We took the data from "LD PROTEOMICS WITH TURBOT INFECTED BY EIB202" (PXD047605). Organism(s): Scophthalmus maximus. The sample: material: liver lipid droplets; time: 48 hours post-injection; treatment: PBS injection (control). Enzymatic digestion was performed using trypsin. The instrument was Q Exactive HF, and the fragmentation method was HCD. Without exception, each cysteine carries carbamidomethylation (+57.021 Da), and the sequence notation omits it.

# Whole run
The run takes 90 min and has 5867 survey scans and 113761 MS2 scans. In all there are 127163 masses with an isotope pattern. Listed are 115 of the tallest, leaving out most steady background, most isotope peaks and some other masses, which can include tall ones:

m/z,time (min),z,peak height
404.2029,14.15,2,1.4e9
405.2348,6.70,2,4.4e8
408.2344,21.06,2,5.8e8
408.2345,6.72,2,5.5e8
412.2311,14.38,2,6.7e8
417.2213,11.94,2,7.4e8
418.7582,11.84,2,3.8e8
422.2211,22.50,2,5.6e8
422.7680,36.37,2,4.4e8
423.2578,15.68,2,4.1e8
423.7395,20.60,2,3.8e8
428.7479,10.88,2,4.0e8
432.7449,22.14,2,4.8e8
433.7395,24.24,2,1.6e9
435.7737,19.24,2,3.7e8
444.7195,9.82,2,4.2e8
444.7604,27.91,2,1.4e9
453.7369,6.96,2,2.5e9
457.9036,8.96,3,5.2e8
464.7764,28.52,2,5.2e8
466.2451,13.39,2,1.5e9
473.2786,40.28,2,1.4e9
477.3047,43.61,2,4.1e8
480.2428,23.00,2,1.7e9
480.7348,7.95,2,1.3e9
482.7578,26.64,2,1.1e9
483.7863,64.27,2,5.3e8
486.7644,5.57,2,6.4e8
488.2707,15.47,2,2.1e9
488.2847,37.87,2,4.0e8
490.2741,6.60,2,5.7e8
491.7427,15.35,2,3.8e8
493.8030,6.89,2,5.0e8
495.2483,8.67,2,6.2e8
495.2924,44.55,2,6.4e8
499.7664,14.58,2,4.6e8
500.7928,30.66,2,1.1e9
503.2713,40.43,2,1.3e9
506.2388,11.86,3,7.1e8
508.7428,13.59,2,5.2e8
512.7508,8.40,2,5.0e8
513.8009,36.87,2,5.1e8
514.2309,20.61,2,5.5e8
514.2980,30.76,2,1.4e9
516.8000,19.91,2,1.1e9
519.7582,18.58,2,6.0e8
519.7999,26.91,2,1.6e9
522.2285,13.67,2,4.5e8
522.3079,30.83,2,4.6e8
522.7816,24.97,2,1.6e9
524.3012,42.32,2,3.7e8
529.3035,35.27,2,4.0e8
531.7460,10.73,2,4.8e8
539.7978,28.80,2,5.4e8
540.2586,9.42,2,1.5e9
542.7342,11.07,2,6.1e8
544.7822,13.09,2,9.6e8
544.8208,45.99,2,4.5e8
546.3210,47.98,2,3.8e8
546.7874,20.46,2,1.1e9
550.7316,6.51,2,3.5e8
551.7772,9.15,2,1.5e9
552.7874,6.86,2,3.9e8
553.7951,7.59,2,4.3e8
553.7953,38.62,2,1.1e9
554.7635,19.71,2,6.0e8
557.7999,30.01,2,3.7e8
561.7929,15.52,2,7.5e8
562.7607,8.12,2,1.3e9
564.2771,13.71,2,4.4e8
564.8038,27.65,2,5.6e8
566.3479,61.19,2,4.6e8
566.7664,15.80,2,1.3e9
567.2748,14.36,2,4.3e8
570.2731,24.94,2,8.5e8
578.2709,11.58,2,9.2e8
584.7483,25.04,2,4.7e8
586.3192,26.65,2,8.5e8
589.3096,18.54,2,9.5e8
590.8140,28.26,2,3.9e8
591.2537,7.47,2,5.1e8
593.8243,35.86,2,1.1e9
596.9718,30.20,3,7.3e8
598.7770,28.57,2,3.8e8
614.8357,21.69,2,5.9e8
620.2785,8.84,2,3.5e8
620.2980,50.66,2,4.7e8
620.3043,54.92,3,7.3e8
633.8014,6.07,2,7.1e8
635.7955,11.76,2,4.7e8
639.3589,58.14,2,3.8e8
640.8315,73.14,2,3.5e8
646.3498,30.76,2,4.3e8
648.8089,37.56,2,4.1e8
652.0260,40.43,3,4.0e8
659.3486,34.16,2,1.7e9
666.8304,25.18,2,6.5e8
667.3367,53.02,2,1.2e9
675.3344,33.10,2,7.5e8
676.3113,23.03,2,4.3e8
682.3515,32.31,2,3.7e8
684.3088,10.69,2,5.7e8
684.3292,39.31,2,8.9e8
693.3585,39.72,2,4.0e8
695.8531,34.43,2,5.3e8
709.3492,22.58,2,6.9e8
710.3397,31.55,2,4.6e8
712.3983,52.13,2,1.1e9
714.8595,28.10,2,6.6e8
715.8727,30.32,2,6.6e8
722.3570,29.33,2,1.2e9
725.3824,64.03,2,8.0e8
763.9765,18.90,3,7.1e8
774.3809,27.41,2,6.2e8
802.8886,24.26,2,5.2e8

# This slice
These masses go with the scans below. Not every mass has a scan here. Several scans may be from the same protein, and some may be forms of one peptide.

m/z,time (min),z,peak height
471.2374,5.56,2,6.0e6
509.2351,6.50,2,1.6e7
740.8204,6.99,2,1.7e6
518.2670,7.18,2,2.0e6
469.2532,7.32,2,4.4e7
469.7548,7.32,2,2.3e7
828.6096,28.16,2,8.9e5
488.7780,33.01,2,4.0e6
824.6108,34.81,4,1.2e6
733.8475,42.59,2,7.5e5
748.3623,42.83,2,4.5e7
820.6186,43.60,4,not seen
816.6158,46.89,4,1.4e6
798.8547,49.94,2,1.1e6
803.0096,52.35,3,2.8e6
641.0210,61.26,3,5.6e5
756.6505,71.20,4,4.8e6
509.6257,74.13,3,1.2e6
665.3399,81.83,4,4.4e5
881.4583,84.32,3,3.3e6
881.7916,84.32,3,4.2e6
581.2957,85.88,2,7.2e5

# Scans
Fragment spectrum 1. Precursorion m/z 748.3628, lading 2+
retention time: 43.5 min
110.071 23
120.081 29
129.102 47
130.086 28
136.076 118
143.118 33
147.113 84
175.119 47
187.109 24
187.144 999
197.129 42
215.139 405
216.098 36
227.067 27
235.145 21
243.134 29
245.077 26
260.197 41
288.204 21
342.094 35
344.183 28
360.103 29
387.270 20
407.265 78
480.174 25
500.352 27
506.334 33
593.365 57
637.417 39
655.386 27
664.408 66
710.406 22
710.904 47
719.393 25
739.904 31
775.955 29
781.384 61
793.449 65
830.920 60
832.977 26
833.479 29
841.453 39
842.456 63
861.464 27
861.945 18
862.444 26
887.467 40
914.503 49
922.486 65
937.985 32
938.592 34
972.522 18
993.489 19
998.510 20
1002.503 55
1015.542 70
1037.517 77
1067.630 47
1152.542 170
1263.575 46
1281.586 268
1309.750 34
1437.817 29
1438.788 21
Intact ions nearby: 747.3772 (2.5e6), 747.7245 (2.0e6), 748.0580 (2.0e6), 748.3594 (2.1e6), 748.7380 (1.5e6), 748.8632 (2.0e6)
Plausible peptides:
1. TLEDDEEASVFLK (confidence 99%)
Fragment assignments: 120.081: immonium F | 129.102: y1-18 | 130.086: y1-17 | 147.113: y1 | 187.109: SV internal | 187.144: a2 | 197.129: b2-18 | 215.139: b2 | 227.067: ED-18 internal | 243.134: LE internal | 245.077: ED internal | 260.197: y2 | 342.094: EDD-18 internal | 344.183: b3 | 360.103: EDD internal | 407.265: y3 | 506.334: y4 | 593.365: y5 | 664.408: y6 | 793.449: y7 | 922.486: y8 | 1037.517: y9 | 1152.542: y10 | 1263.575: y11-18 | 1281.586: y11

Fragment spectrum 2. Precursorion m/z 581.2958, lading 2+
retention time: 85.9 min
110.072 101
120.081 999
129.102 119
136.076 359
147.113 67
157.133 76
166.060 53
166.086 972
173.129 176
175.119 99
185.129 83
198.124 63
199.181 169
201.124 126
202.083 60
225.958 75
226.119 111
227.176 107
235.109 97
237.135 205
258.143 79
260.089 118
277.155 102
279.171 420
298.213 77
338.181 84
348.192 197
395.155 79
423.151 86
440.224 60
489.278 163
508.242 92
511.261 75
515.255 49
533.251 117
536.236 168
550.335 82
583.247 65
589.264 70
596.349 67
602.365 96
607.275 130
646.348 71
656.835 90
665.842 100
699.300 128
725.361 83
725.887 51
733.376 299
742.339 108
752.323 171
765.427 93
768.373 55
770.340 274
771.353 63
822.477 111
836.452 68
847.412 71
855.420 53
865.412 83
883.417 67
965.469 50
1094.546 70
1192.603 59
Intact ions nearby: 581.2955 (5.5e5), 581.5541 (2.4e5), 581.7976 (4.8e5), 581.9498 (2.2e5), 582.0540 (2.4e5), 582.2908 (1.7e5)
Plausible peptides:
1. SGDYLYALLF (confidence 99%)
Fragment assignments: 120.081: immonium F | 136.076: immonium Y | 157.133: AL-28 internal | 166.086: y1 | 185.129: AL internal | 199.181: LL-28 internal | 227.176: LL internal | 235.109: YA internal | 260.089: b3 | 277.155: YL internal | 279.171: y2 | 298.213: ALL internal | 348.192: LYA internal | 395.155: a4 | 423.151: b4 | 508.242: a5 | 536.236: b5 | 699.300: b6 | 742.339: a7 | 752.323: b7-18 | 770.340: b7 | 855.420: a8 | 865.412: b8-18 | 883.417: b8

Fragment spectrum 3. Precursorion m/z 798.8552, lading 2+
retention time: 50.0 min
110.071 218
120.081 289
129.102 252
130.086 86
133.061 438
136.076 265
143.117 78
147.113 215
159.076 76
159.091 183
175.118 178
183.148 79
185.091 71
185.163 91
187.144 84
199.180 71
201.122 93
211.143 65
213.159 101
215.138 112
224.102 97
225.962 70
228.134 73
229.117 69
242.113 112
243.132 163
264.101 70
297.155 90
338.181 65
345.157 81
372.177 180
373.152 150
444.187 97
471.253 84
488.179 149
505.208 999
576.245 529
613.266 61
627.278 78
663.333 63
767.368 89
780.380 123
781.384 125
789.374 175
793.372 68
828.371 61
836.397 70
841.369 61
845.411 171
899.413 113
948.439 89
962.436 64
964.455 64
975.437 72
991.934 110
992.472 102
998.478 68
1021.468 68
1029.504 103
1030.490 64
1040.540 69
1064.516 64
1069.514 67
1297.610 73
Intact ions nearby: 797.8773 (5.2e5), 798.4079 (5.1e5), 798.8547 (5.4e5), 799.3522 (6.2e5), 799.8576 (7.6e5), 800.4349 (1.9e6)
Plausible peptides:
1. IEEVSWNYAPSGMN (confidence 99%)
Fragment assignments: 133.061: y1 | 136.076: immonium Y | 159.091: immonium W | 215.138: a2 | 224.102: PSG-18 internal | 242.113: PSG internal | 243.132: b2 | 264.101: y2 | 372.177: b3 | 373.152: PSGM internal | 471.253: b4 | 488.179: y5-17 | 505.208: y5 | 576.245: y6 | 841.369: b7-17 | 1021.468: b8

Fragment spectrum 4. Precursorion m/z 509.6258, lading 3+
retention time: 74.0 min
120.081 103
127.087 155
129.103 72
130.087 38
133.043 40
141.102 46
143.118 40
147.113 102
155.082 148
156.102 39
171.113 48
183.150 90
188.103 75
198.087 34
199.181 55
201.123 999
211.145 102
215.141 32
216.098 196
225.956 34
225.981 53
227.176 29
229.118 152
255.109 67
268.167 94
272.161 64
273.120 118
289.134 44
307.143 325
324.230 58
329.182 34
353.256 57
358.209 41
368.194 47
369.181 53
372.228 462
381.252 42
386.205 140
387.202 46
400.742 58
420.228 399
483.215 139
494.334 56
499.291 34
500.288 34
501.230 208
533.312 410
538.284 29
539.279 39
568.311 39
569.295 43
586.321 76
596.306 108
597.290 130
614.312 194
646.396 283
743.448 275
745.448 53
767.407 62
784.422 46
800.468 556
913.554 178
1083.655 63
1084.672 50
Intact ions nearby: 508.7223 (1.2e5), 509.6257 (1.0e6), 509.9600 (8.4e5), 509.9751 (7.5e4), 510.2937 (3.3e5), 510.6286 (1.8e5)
Plausible peptides:
1. DINTGLIGPLILCK (confidence 99%)
Fragment assignments: 127.087: GP-28 internal | 129.103: y1-18 | 130.087: y1-17 | 133.043: immonium C(cam) | 143.118: GL-28 internal | 147.113: y1 | 155.082: GP internal | 171.113: GL internal | 183.150: PL-28 internal | 188.103: NT-28 internal | 198.087: NT-18 internal | 199.181: LI-28 internal | 201.123: a2 | 211.145: PL internal | 216.098: NT internal | 227.176: LI internal | 229.118: b2 | 255.109: NTG-18 internal | 268.167: IGP internal | 272.161: TGL internal | 273.120: NTG internal | 289.134: y2-18 | 307.143: y2 | 324.230: PLI internal | 329.182: INT internal | 372.228: y6(2+) | 381.252: LIGP internal | 386.205: INTG internal | 400.742: y7(2+) | 420.228: y3 | 483.215: b5-18 | 500.288: LILC internal | 501.230: b5 | 533.312: y4 | 586.321: a6 | 596.306: b6-18 | 597.290: b6-17 | 614.312: b6 | 646.396: y5 | 743.448: y6 | 784.422: b8 | 800.468: y7 | 913.554: y8 | 1083.655: y10

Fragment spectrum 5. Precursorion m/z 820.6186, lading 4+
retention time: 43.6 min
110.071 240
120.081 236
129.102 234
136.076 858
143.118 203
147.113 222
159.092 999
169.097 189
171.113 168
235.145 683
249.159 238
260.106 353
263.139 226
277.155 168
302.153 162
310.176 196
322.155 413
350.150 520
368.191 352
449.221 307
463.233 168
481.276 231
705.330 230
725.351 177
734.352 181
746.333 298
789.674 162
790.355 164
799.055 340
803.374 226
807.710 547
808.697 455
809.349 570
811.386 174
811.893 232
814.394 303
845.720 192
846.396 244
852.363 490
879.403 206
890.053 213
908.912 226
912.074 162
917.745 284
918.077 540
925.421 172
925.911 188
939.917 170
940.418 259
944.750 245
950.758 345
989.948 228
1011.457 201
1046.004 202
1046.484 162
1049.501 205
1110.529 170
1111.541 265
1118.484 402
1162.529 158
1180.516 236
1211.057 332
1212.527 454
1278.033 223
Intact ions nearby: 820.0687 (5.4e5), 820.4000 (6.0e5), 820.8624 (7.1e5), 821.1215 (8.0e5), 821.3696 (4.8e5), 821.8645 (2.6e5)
Plausible peptides:
1. VYWYLMGMGDDVSM[+15.9949]HTAHWHGHNVEYK (confidence 90%)
Fragment assignments: 110.071: immonium H | 129.102: y1-18 | 136.076: immonium Y | 147.113: y1 | 159.092: immonium W | 235.145: a2 | 263.139: b2 | 302.153: LMG internal | 310.176: y2 | 449.221: b3 | 463.233: WYL internal | 789.674: y20(3+) | 846.396: y7 | 852.363: y22(3+) | 890.053: y23(3+) | 925.421: y15(2+) | 1118.484: y19(2+) | 1180.516: y21-64(2+) | 1212.527: y21(2+) | 1278.033: y22(2+)

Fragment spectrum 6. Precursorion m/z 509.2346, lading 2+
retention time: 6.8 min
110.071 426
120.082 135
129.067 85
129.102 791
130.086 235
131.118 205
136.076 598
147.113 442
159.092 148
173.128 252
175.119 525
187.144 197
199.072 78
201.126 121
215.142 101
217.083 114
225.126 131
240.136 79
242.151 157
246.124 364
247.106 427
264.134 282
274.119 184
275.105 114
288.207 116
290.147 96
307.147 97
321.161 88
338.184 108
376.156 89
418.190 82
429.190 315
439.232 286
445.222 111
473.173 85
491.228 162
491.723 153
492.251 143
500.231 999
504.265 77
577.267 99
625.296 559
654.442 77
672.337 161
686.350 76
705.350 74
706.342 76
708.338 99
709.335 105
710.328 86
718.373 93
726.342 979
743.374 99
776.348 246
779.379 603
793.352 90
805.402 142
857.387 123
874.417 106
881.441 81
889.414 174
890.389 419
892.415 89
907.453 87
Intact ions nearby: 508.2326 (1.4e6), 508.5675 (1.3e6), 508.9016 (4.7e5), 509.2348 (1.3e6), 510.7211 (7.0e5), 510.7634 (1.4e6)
Plausible peptides:
1. QYTDATYR (confidence 99%)
Fragment assignments: 136.076: immonium Y | 175.119: y1 | 264.134: a2 | 274.119: b2-18 | 275.105: b2-17 | 321.161: y2-17 | 338.184: y2 | 376.156: b3-17 | 439.232: y3 | 492.251: y4-18 | 500.231: prec-18(2+) | 625.296: y5 | 708.338: y6-18 | 726.342: y6 | 889.414: y7

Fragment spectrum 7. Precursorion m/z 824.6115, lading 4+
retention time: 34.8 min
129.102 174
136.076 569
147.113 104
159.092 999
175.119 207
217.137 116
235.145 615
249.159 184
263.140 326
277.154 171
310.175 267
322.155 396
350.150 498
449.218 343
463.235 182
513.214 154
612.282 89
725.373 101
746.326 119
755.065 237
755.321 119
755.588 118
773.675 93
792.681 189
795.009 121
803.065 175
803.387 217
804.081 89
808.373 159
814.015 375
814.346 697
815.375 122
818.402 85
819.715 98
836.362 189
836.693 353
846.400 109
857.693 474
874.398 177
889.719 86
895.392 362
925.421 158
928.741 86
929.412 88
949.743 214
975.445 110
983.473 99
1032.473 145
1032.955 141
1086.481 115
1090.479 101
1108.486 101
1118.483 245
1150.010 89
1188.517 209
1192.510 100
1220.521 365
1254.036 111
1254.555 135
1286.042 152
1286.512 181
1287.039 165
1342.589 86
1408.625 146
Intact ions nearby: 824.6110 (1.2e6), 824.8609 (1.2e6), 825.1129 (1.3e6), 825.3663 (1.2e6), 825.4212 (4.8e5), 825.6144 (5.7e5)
Relative to scan 5, this peptide measures about 15.97 Da heavier. The peaks in common include scan 5's b2, b3, y1, y2, y7, y15(2+) and y19(2+). Moved by the same mass, divided by the ion's charge: scan 5's y20(3+) to 795.009, y21(2+) to 1220.521, y22(2+) to 1286.042, y22(3+) to 857.693, y23(3+) to 895.392.
Plausible peptides:
1. VYWYLMGM[+15.9949]GDDVSM[+15.9949]HTAHWHGHNVEYK (confidence 85%)
2. VYWYLM[+15.9949]GMGDDVSM[+15.9949]HTAHWHGHNVEYK (confidence 10%)
Fragment assignments, taking the likeliest candidate: 129.102: y1-18 | 136.076: immonium Y | 147.113: y1 | 159.092: immonium W | 235.145: a2 | 249.159: YL-28 internal | 263.140: b2 | 277.154: YL internal | 310.175: y2 | 322.155: YW-28 internal | 350.150: YW internal | 449.218: b3 | 463.235: WYL internal | 513.214: YWY internal | 612.282: b4 | 725.373: b5 | 795.009: y20(3+) | 808.373: y13(2+) | 814.015: y21(3+) | 814.346: y21(3+) 13C | 836.362: b21(3+) | 836.693: b21(3+) 13C | 846.400: y7 | 857.693: y22(3+) | 895.392: y23(3+) | 925.421: y15(2+) | 949.743: y24(3+) | 983.473: y8 | 1032.473: y17(2+) | 1118.483: y19(2+) | 1188.517: y21-64(2+) | 1220.521: y21(2+) | 1254.036: b21(2+) | 1286.042: y22(2+) | 1342.589: y23(2+)

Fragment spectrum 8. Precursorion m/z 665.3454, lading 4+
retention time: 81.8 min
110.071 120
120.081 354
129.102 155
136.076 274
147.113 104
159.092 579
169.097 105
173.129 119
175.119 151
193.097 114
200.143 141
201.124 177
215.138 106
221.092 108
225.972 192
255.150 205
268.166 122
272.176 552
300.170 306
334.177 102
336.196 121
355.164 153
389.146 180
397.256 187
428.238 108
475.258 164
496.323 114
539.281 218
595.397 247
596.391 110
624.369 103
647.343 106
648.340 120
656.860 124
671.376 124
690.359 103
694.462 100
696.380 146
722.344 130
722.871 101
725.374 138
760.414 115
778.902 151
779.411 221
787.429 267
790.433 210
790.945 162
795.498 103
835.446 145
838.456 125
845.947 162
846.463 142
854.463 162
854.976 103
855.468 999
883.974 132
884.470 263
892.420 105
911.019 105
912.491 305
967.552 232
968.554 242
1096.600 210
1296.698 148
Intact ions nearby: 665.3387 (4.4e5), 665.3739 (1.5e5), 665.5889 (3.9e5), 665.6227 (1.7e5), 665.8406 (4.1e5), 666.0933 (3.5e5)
Plausible peptides:
1. SDWLGYLGPLLM[+15.9949]AEEGDTVVVHLK (confidence 99%)
Fragment assignments: 110.071: immonium H | 129.102: y1-18 | 136.076: immonium Y | 147.113: y1 | 159.092: immonium W | 268.166: LGP internal | 334.177: LGY internal | 389.146: b3 | 397.256: y3 | 496.323: y4 | 595.397: y5 | 694.462: y6 | 778.902: y14(2+) | 835.446: y15(2+) | 883.974: y16(2+) | 884.470: y16(2+) 13C | 892.420: b8 | 912.491: y17(2+) | 967.552: y9 | 968.554: y9 13C | 1096.600: y10 | 1296.698: y12

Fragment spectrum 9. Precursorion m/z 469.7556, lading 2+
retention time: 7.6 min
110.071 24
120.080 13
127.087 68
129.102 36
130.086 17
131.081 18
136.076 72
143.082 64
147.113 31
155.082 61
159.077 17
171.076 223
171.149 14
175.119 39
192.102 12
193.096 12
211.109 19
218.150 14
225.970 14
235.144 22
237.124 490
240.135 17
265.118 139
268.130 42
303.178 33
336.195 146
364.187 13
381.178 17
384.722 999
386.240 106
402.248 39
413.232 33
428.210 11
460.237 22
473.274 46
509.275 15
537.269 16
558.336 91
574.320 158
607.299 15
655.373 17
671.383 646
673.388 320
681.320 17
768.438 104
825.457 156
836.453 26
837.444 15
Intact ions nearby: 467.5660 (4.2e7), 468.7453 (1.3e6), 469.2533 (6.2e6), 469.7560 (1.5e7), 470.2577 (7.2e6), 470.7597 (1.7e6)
Plausible peptides:
1. TYVTSPAAK as its M+1 isotope (confidence 99%)
Fragment assignments: 129.102: y1-18 | 130.086: y1-17 | 136.076: immonium Y | 147.113: y1 | 218.150: y2 | 237.124: a2 | 240.135: PAA internal | 265.118: b2 | 336.195: a3 | 364.187: b3 | 386.240: y4 | 473.274: y5 | 574.320: y6 | 655.373: y7-18 | 673.388: y7 | 836.453: y8

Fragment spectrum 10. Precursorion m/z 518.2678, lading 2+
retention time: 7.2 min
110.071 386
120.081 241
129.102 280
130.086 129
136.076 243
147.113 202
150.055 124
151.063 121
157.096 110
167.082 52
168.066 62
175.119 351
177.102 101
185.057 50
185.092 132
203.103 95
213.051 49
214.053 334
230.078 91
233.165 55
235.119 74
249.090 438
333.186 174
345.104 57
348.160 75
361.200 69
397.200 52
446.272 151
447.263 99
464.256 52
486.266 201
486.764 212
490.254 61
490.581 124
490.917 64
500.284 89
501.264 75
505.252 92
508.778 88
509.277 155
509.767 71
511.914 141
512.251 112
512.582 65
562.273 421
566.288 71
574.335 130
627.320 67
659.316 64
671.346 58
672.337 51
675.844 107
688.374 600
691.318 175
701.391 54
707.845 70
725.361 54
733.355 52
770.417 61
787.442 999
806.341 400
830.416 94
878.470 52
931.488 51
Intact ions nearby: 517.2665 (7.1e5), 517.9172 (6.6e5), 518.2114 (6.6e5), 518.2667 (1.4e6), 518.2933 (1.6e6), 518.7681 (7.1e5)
Plausible peptides:
1. TM[+15.9949]VNQLGTR (confidence 99%)
Fragment assignments: 175.119: y1 | 185.092: b2-64 | 249.090: b2 | 333.186: y3 | 348.160: b3 | 446.272: y4 | 486.266: prec-64(2+) | 486.764: prec-64(2+) 13C | 574.335: y5 | 671.346: y6-17 | 688.374: y6 | 770.417: y7-17 | 787.442: y7

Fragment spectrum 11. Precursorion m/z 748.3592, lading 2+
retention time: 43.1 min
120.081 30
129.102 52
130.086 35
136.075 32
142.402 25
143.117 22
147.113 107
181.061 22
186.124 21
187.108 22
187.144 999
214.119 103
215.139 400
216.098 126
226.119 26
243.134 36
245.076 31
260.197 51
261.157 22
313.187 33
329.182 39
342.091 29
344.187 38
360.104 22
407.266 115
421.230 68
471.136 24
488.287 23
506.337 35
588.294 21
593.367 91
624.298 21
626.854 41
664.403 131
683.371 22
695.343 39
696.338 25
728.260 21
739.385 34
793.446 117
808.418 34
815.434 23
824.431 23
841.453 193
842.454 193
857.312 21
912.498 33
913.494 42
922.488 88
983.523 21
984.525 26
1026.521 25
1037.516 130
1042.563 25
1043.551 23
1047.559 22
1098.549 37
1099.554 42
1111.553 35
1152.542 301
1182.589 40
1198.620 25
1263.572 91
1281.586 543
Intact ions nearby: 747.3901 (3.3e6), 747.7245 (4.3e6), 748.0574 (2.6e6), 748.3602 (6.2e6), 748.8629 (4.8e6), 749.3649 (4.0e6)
Same precursor as scan 1 and at about the same time. The peaks in common include that scan's y4, y5, y6, y7, y8, y9, y10 and y11.
Plausible peptides:
1. TLEDDEEASVFLK (confidence 99%)
Fragment assignments: 120.081: immonium F | 129.102: y1-18 | 130.086: y1-17 | 147.113: y1 | 187.108: SV internal | 187.144: a2 | 215.139: b2 | 243.134: LE internal | 245.076: ED internal | 260.197: y2 | 342.091: EDD-18 internal | 360.104: EDD internal | 407.266: y3 | 506.337: y4 | 593.367: y5 | 664.403: y6 | 793.446: y7 | 922.488: y8 | 1037.516: y9 | 1152.542: y10 | 1263.572: y11-18 | 1281.586: y11
Likely co-fragmented peptide: SQLTGTINVEVDAAPQQNLNK, charge 3, m/z 747.39; its peaks: 216.098: b2 | 261.157: y2 | 329.182: b3 | 488.287: y4 | 841.453: y7 | 983.523: y9 | 1098.549: y10

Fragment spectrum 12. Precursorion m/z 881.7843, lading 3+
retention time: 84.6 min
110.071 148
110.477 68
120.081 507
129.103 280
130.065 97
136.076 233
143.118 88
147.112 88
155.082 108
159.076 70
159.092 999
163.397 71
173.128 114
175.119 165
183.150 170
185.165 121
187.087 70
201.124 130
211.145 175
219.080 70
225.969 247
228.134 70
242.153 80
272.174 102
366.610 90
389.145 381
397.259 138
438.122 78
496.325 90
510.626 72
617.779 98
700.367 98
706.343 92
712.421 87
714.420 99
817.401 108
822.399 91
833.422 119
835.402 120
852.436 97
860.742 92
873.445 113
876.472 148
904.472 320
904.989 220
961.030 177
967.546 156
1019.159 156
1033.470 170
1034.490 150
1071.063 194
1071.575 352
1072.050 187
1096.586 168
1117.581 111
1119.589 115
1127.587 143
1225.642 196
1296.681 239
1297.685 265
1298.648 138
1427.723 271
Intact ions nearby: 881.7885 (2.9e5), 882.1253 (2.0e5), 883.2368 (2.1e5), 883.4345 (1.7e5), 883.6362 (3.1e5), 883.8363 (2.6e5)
Plausible peptides:
1. SDWLGYLGPLLMAEEGDTVVVHLK as its M+1 isotope (confidence 90%)
Fragment assignments: 110.071: immonium H | 129.103: y1-18 | 136.076: immonium Y | 147.112: y1 | 159.092: immonium W | 389.145: b3 | 397.259: y3 | 496.325: y4 | 817.401: b7-18 | 835.402: b7 | 904.472: y17(2+) | 961.030: y18(2+) | 967.546: y9 | 1071.063: y20(2+) | 1096.586: y10 | 1225.642: y11 | 1296.681: y12 | 1297.685: y12 13C | 1427.723: y13

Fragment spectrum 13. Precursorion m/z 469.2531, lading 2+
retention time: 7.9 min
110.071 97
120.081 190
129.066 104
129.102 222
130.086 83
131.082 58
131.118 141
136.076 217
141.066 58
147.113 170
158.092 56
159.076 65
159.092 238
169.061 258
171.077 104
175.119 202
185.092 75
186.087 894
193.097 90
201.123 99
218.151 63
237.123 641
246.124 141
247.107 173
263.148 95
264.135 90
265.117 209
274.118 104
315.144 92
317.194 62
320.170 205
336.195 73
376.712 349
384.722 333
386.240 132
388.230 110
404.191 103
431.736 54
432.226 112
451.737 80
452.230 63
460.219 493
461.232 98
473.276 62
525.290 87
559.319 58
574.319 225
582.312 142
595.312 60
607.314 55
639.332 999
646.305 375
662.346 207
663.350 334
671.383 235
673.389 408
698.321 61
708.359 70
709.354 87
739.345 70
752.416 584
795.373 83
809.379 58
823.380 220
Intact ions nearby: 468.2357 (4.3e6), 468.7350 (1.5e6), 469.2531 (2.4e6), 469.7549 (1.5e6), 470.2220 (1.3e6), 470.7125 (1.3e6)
Plausible peptides:
1. TYVTSPAAK (confidence 99%)
Fragment assignments: 129.102: y1-18 | 130.086: y1-17 | 136.076: immonium Y | 147.113: y1 | 201.123: y2-17 | 218.151: y2 | 237.123: a2 | 247.107: b2-18 | 265.117: b2 | 336.195: a3 | 386.240: y4 | 473.276: y5 | 574.319: y6 | 673.389: y7

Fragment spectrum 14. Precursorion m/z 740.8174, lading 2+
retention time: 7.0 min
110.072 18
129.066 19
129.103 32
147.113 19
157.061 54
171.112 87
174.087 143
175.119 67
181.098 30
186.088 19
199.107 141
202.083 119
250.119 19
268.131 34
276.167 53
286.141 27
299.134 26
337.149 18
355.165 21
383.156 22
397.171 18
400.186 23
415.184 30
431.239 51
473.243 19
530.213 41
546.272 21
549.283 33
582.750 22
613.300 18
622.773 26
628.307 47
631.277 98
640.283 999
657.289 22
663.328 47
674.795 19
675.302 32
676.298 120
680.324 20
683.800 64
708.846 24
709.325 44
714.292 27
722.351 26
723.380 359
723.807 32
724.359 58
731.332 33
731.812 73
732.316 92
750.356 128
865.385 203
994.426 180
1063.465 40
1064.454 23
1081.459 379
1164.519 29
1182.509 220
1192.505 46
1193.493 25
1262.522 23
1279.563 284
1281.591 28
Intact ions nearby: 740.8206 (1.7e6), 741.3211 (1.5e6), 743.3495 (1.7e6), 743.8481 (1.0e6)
Plausible peptides:
1. NSPTSEDSNCLTR (confidence 99%)
Fragment assignments: 171.112: PT-28 internal | 174.087: a2 | 175.119: y1 | 181.098: PT-18 internal | 199.107: PT internal | 202.083: b2 | 268.131: SPT-18 internal | 276.167: y2 | 286.141: SPT internal | 299.134: b3 | 383.156: b4-17 | 400.186: b4 | 415.184: PTSE internal | 530.213: PTSED internal | 549.283: y4 | 582.750: y10-18(2+) | 631.277: y11-18(2+) | 640.283: y11(2+) | 663.328: y5 | 674.795: y12-18(2+) | 683.800: y12(2+) | 731.812: prec-18(2+) | 732.316: prec-17(2+) | 750.356: y6 | 865.385: y7 | 994.426: y8 | 1081.459: y9 | 1182.509: y10 | 1262.522: y11-17 | 1279.563: y11

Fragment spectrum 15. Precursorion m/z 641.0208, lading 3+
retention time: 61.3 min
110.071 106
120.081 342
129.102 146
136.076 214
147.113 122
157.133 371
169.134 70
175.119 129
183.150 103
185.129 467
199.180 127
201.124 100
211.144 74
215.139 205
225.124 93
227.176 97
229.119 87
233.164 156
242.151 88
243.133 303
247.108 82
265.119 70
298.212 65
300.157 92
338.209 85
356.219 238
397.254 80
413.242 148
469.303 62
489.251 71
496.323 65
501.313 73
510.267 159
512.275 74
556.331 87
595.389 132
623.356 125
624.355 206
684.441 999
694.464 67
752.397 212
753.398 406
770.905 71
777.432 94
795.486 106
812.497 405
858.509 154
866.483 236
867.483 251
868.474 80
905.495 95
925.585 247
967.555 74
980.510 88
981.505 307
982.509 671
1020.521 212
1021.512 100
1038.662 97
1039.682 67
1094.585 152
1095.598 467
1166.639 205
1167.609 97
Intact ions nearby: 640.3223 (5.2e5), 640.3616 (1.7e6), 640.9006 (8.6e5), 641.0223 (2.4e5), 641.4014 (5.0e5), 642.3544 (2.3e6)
Compared with scan 8, this peptide measures about 737.31 Da lighter. The peaks in common include scan 8's y1, y3, y4, y5, y6 and y9.
Plausible peptides:
1. LGPLLMAEEGDTVVVHLK (confidence 90%)
Fragment assignments: 110.071: immonium H | 129.102: y1-18 | 147.113: y1 | 397.254: y3 | 496.323: y4 | 595.389: y5 | 694.464: y6 | 770.905: y14(2+) | 967.555: y9

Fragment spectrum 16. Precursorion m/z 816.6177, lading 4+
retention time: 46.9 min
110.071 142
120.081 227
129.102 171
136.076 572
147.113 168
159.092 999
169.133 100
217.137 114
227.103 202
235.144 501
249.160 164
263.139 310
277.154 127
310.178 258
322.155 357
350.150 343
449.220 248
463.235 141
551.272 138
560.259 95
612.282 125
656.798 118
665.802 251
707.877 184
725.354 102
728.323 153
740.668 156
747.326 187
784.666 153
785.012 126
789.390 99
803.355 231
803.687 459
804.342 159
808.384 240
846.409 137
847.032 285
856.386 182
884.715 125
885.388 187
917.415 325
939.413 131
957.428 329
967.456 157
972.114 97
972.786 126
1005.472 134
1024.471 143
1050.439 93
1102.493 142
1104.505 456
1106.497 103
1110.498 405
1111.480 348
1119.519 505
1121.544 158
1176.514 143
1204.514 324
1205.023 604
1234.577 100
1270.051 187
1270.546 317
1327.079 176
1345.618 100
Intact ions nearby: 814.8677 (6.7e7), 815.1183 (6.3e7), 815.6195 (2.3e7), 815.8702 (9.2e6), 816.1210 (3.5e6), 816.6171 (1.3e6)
Relative to scan 5, this peptide measures about 16.00 Da lighter. Recurring here: that scan's b2, b3, y1, y2 and y7. Shifted by that mass, divided by the ion's charge: scan 5's y15(2+) to 917.415, y19(2+) to 1110.498, y21(2+) to 1204.514, y22(2+) to 1270.051, y22(3+) to 847.032.
Plausible peptides:
1. VYWYLMGMGDDVSMHTAHWHGHNVEYK (confidence 90%)
Fragment assignments: 110.071: immonium H | 129.102: y1-18 | 136.076: immonium Y | 147.113: y1 | 159.092: immonium W | 235.144: a2 | 249.160: YL-28 internal | 263.139: b2 | 277.154: YL internal | 310.178: y2 | 322.155: YW-28 internal | 350.150: YW internal | 449.220: b3 | 463.235: WYL internal | 612.282: b4 | 725.354: b5 | 740.668: y19(3+) | 789.390: y6 | 803.355: y21(3+) | 803.687: y21(3+) 13C | 808.384: y13(2+) | 846.409: y7 | 847.032: y22(3+) | 884.715: y23(3+) | 917.415: y15(2+) | 1024.471: y17(2+) | 1110.498: y19(2+) | 1204.514: y21(2+) | 1205.023: y21(2+) 13C | 1270.051: y22(2+) | 1270.546: y22(2+) 13C
Likely co-fragmented peptide: GAWVHPEIDNPEFTQDATMYK, charge 3, m/z 817.04; its peaks: 551.272: b5 | 856.386: y7 | 1104.505: y9 | 1119.519: b10 | 1345.618: b12

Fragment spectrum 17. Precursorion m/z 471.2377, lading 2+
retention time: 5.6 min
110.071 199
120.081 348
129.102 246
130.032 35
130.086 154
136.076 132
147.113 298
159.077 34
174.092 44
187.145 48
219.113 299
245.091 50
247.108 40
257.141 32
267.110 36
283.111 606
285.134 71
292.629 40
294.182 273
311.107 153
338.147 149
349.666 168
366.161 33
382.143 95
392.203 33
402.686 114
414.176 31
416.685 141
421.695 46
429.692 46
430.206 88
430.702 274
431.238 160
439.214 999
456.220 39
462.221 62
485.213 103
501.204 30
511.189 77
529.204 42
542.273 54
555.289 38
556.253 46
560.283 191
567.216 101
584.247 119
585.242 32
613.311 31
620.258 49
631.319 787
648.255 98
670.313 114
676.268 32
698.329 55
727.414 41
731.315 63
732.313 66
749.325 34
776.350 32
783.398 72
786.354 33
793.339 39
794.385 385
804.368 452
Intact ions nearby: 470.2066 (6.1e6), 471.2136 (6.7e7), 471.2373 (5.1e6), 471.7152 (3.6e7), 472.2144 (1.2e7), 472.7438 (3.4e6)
Plausible peptides:
1. GTLDVHGDK (confidence 90%)
Fragment assignments: 110.071: immonium H | 129.102: y1-18 | 130.086: y1-17 | 147.113: y1 | 159.077: b2 | 392.203: y7(2+) | 456.220: y4 | 555.289: y5 | 670.313: y6 | 783.398: y7
Likely co-fragmented peptide: M[+15.9949]YAEHFK, charge 2, m/z 471.21; its peaks: 294.182: y2 | 311.107: b2 | 382.143: b3 | 431.238: y3 | 511.189: b4 | 560.283: y4 | 631.319: y5 | 794.385: y6

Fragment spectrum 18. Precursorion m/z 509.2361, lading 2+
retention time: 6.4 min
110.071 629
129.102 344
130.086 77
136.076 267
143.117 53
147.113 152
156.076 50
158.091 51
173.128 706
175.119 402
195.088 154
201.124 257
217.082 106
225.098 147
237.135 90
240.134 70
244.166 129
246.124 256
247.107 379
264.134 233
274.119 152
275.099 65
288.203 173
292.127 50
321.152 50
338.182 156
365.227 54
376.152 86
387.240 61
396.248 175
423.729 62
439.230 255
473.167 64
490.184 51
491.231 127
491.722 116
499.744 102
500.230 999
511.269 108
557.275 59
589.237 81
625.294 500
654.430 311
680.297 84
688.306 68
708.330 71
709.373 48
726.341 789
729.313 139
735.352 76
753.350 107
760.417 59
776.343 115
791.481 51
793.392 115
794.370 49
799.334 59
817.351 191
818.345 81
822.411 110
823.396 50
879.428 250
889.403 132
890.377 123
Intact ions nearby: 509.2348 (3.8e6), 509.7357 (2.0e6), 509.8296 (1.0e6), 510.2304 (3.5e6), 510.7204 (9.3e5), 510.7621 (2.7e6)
Same precursor as scan 6 and at about the same time. The peaks in common include scan 6's y1, y2, y3, y5, y6 and y7.
Plausible peptides:
1. QYTDATYR (confidence 99%)
Fragment assignments: 136.076: immonium Y | 158.091: y1-17 | 175.119: y1 | 264.134: a2 | 274.119: b2-18 | 275.099: b2-17 | 292.127: b2 | 321.152: y2-17 | 338.182: y2 | 376.152: b3-17 | 439.230: y3 | 500.230: prec-18(2+) | 625.294: y5 | 708.330: y6-18 | 726.341: y6 | 889.403: y7

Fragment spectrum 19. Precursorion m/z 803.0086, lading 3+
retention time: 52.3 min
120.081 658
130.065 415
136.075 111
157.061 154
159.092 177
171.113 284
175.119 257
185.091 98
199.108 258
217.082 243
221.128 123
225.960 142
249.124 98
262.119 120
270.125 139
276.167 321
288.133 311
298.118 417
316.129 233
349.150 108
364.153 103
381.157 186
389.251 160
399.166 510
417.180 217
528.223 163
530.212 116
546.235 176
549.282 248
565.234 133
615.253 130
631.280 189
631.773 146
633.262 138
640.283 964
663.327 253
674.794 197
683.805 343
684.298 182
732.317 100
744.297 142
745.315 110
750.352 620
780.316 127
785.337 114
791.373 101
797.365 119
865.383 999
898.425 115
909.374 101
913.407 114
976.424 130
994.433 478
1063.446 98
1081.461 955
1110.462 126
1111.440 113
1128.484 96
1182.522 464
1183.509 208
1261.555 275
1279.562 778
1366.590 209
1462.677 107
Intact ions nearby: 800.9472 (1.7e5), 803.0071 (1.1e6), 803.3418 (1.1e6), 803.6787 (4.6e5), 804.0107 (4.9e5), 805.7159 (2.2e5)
Relative to scan 14, this peptide measures about 926.38 Da heavier. Recurring here: scan 14's y5, y6, y7, y8, y9, y11, y11(2+) and y12(2+).
Plausible peptides:
1. EWTFSEFNSPTSEDSNCLTR (confidence 99%)
Fragment assignments: 120.081: immonium F | 159.092: immonium W | 171.113: PT-28 internal | 175.119: y1 | 185.091: SP internal | 199.108: PT internal | 217.082: SE internal | 221.128: TF-28 internal | 249.124: TF internal | 262.119: FN internal | 276.167: y2 | 288.133: a2 | 298.118: b2-18 | 316.129: b2 | 349.150: FNS internal | 364.153: FSE internal | 389.251: y3 | 399.166: b3-18 | 417.180: b3 | 530.212: PTSED internal | 546.235: b4-18 | 549.282: y4 | 631.280: y11-18(2+) | 631.773: y11-17(2+) | 633.262: b5-18 | 640.283: y11(2+) | 663.327: y5 | 674.794: y12-18(2+) | 683.805: y12(2+) | 732.317: y13-17(2+) | 750.352: y6 | 780.316: b6 | 865.383: y7 | 909.374: b7-18 | 976.424: y8-18 | 994.433: y8 | 1063.446: y9-18 | 1081.461: y9 | 1110.462: b9-18 | 1111.440: b9-17 | 1261.555: y11-18 | 1279.562: y11 | 1366.590: y12

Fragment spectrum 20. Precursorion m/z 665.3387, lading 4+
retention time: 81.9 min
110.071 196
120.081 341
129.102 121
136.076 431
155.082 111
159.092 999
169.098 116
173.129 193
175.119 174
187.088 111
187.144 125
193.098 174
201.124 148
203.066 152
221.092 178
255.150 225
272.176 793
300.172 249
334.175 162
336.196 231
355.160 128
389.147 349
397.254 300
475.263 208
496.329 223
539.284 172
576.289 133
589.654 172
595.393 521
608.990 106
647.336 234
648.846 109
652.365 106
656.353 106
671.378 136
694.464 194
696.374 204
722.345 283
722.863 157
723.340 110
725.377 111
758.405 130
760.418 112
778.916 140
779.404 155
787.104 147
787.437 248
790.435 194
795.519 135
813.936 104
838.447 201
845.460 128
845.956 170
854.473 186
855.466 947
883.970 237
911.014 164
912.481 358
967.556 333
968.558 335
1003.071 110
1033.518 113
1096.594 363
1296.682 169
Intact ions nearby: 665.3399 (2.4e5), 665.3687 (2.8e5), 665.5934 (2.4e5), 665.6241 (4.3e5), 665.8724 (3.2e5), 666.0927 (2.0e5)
Same precursor as scan 8 and at about the same time. Shared peaks include scan 8's y5, y6, y9, y10, y12, y14(2+), y16(2+) and y17(2+).
Plausible peptides:
1. SDWLGYLGPLLM[+15.9949]AEEGDTVVVHLK (confidence 90%)
Fragment assignments: 110.071: immonium H | 129.102: y1-18 | 136.076: immonium Y | 159.092: immonium W | 203.066: b2 | 334.175: LGY internal | 389.147: b3 | 397.254: y3 | 496.329: y4 | 589.654: y16(3+) | 595.393: y5 | 648.846: y12(2+) | 694.464: y6 | 778.916: y14(2+) | 795.519: y7 | 883.970: y16(2+) | 912.481: y17(2+) | 967.556: y9 | 1096.594: y10 | 1296.682: y12
Likely co-fragmented peptide: WLPAGEALLQM[+15.9949]ITIHLPSPVTAQR, charge 4, m/z 665.37; its peaks: 175.119: y1 | 300.172: b2 | 475.263: y4 | 838.447: b8 | 855.466: y8 | 968.558: y9

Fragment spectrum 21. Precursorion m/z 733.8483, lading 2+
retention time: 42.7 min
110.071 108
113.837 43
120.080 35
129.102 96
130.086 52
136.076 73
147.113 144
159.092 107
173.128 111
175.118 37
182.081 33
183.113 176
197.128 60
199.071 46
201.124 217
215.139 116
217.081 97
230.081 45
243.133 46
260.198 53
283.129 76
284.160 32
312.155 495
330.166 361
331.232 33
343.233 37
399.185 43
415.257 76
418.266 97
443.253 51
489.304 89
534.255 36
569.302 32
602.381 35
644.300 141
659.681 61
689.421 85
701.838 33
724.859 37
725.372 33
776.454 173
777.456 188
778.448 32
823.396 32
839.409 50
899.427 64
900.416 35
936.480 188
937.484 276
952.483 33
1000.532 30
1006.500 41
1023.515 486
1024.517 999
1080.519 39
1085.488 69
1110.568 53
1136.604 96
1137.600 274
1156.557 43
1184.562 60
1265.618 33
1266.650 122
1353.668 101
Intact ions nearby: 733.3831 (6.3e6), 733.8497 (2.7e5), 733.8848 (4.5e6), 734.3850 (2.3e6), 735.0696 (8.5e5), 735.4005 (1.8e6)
Plausible peptides:
1. RDDSVAPGTWVTY (confidence 55%)
Fragment assignments: 136.076: immonium Y | 159.092: immonium W | 182.081: y1 | 283.129: y2 | 534.255: b10-18(2+) | 644.300: b6 | 823.396: y7 | 899.427: b9 | 1080.519: y10 | 1085.488: b10 | 1184.562: b11

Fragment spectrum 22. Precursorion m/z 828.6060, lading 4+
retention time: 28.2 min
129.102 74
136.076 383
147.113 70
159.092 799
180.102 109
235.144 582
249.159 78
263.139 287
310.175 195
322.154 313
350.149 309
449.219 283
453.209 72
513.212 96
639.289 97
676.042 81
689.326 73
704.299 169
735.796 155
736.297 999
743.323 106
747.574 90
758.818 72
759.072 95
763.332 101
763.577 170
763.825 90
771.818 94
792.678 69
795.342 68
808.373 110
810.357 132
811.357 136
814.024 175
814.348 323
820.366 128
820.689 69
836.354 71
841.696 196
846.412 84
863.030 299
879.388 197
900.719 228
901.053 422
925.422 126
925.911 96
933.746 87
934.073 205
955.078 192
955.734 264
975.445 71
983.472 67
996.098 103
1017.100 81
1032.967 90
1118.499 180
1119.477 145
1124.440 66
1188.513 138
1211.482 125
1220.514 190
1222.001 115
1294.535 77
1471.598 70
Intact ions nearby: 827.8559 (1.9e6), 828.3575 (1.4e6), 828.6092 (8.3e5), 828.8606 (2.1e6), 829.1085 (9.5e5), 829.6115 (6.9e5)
Plausible peptides:
1. VYWYLM[+31.9898]GMGDDVSM[+15.9949]HTAHWHGHNVEYK (confidence 45%)
2. VYWYLMGM[+31.9898]GDDVSM[+15.9949]HTAHWHGHNVEYK (confidence 40%)
Fragment assignments, taking the likeliest candidate: 129.102: y1-18 | 136.076: immonium Y | 147.113: y1 | 159.092: immonium W | 235.144: a2 | 263.139: b2 | 310.175: y2 | 449.219: b3 | 513.212: YWY internal | 689.326: y11(2+) | 808.373: y13(2+) | 841.696: b21(3+) | 846.412: y7 | 863.030: y22(3+) | 900.719: y23(3+) | 901.053: y23(3+) 13C | 925.422: y15(2+) | 955.078: y24(3+) | 983.472: y8 | 1017.100: y25(3+) | 1118.499: y19(2+)

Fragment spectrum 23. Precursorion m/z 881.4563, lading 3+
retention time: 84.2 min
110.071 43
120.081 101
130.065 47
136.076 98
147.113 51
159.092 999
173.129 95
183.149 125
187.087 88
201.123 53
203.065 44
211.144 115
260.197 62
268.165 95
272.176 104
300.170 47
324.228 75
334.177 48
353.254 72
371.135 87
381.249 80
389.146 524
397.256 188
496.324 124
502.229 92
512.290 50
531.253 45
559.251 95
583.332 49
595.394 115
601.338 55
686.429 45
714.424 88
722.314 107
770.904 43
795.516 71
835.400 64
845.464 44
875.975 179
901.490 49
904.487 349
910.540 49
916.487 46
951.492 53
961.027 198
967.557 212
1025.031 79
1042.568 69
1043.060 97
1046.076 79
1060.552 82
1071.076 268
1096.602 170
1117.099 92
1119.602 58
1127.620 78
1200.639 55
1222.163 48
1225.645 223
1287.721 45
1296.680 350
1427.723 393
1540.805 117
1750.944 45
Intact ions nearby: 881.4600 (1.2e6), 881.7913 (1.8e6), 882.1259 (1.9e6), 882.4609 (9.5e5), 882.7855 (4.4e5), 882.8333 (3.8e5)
Against scan 20, this peptide measures about 15.98 Da lighter. Shared peaks include scan 20's b3, y3, y4, y5, y7, y9, y10 and y12. Shifted by that mass, divided by the ion's charge: scan 20's y16(2+) to 875.975, y17(2+) to 904.487.
Plausible peptides:
1. SDWLGYLGPLLMAEEGDTVVVHLK (confidence 99%)
Fragment assignments: 110.071: immonium H | 136.076: immonium Y | 147.113: y1 | 159.092: immonium W | 173.129: TV-28 internal | 183.149: PL-28 internal | 201.123: TV internal | 203.065: b2 | 211.144: PL internal | 260.197: y2 | 268.165: LGP internal | 272.176: WL-28 internal | 300.170: WL internal | 324.228: PLL internal | 334.177: LGY internal | 371.135: b3-18 | 381.249: LGPL internal | 389.146: b3 | 397.256: y3 | 496.324: y4 | 502.229: b4 | 559.251: b5 | 595.394: y5 | 722.314: b6 | 770.904: y14(2+) | 795.516: y7 | 835.400: b7 | 875.975: y16(2+) | 904.487: y17(2+) | 910.540: y8 | 961.027: y18(2+) | 967.557: y9 | 1042.568: y19(2+) | 1071.076: y20(2+) | 1096.602: y10 | 1127.620: y21(2+) | 1225.645: y11 | 1296.680: y12 | 1427.723: y13 | 1540.805: y14 | 1750.944: y16

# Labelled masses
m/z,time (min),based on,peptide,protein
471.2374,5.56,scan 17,GTLDVHGDK,ferroxidase (A0A2U9C202)
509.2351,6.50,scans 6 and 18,QYTDATYR,ferroxidase (A0A2U9C202)
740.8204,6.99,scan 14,NSPTSEDSNCLTR,ferroxidase (A0A2U9C202)
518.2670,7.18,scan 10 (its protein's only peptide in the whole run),TM[+15.9949]VNQLGTR,Syntaxin-12 (A0A6A4TX03) (rests on one peptide)
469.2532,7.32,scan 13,TYVTSPAAK,ferroxidase (A0A2U9C202)
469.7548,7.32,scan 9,TYVTSPAAK as its M+1 isotope,ferroxidase (A0A2U9C202)
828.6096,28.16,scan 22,VYWYLM[+31.9898]GMGDDVSM[+15.9949]HTAHWHGHNVEYK (site uncertain),a variant or close relative of ferroxidase (A0A2U9C202)
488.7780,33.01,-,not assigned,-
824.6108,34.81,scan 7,VYWYLMGM[+15.9949]GDDVSM[+15.9949]HTAHWHGHNVEYK (site uncertain),a variant or close relative of ferroxidase (A0A2U9C202)
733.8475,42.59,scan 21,RDDSVAPGTWVTY (uncertain),"ferroxidase (A0A2U9C202), if the peptide is right"
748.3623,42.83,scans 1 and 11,TLEDDEEASVFLK,ferroxidase (A0A2U9C202)
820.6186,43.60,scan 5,VYWYLMGMGDDVSM[+15.9949]HTAHWHGHNVEYK,a variant or close relative of ferroxidase (A0A2U9C202)
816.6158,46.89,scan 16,VYWYLMGMGDDVSMHTAHWHGHNVEYK,a variant or close relative of ferroxidase (A0A2U9C202)
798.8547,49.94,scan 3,IEEVSWNYAPSGMN,ferroxidase (A0A2U9C202)
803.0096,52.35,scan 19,EWTFSEFNSPTSEDSNCLTR,ferroxidase (A0A2U9C202)
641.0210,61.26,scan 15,LGPLLMAEEGDTVVVHLK,ferroxidase (A0A2U9C202)
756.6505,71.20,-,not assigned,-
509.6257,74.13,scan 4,DINTGLIGPLILCK,ferroxidase (A0A2U9C202)
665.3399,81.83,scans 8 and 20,SDWLGYLGPLLM[+15.9949]AEEGDTVVVHLK,ferroxidase (A0A2U9C202)
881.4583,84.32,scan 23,SDWLGYLGPLLMAEEGDTVVVHLK,ferroxidase (A0A2U9C202)
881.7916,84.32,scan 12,SDWLGYLGPLLMAEEGDTVVVHLK as its M+1 isotope,ferroxidase (A0A2U9C202)
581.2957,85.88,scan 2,SGDYLYALLF,ferroxidase (A0A2U9C202)

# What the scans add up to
- Scans 1, 2, 3, 4, 5, 6, 7, 8, 9, 11, 12, 13, 14, 15, 16, 17, 18, 19, 20, 22 and 23: 12 peptides of ferroxidase (SMAX5B_022299, A0A2U9C202) or of its close relatives. Scan 21 may belong here too.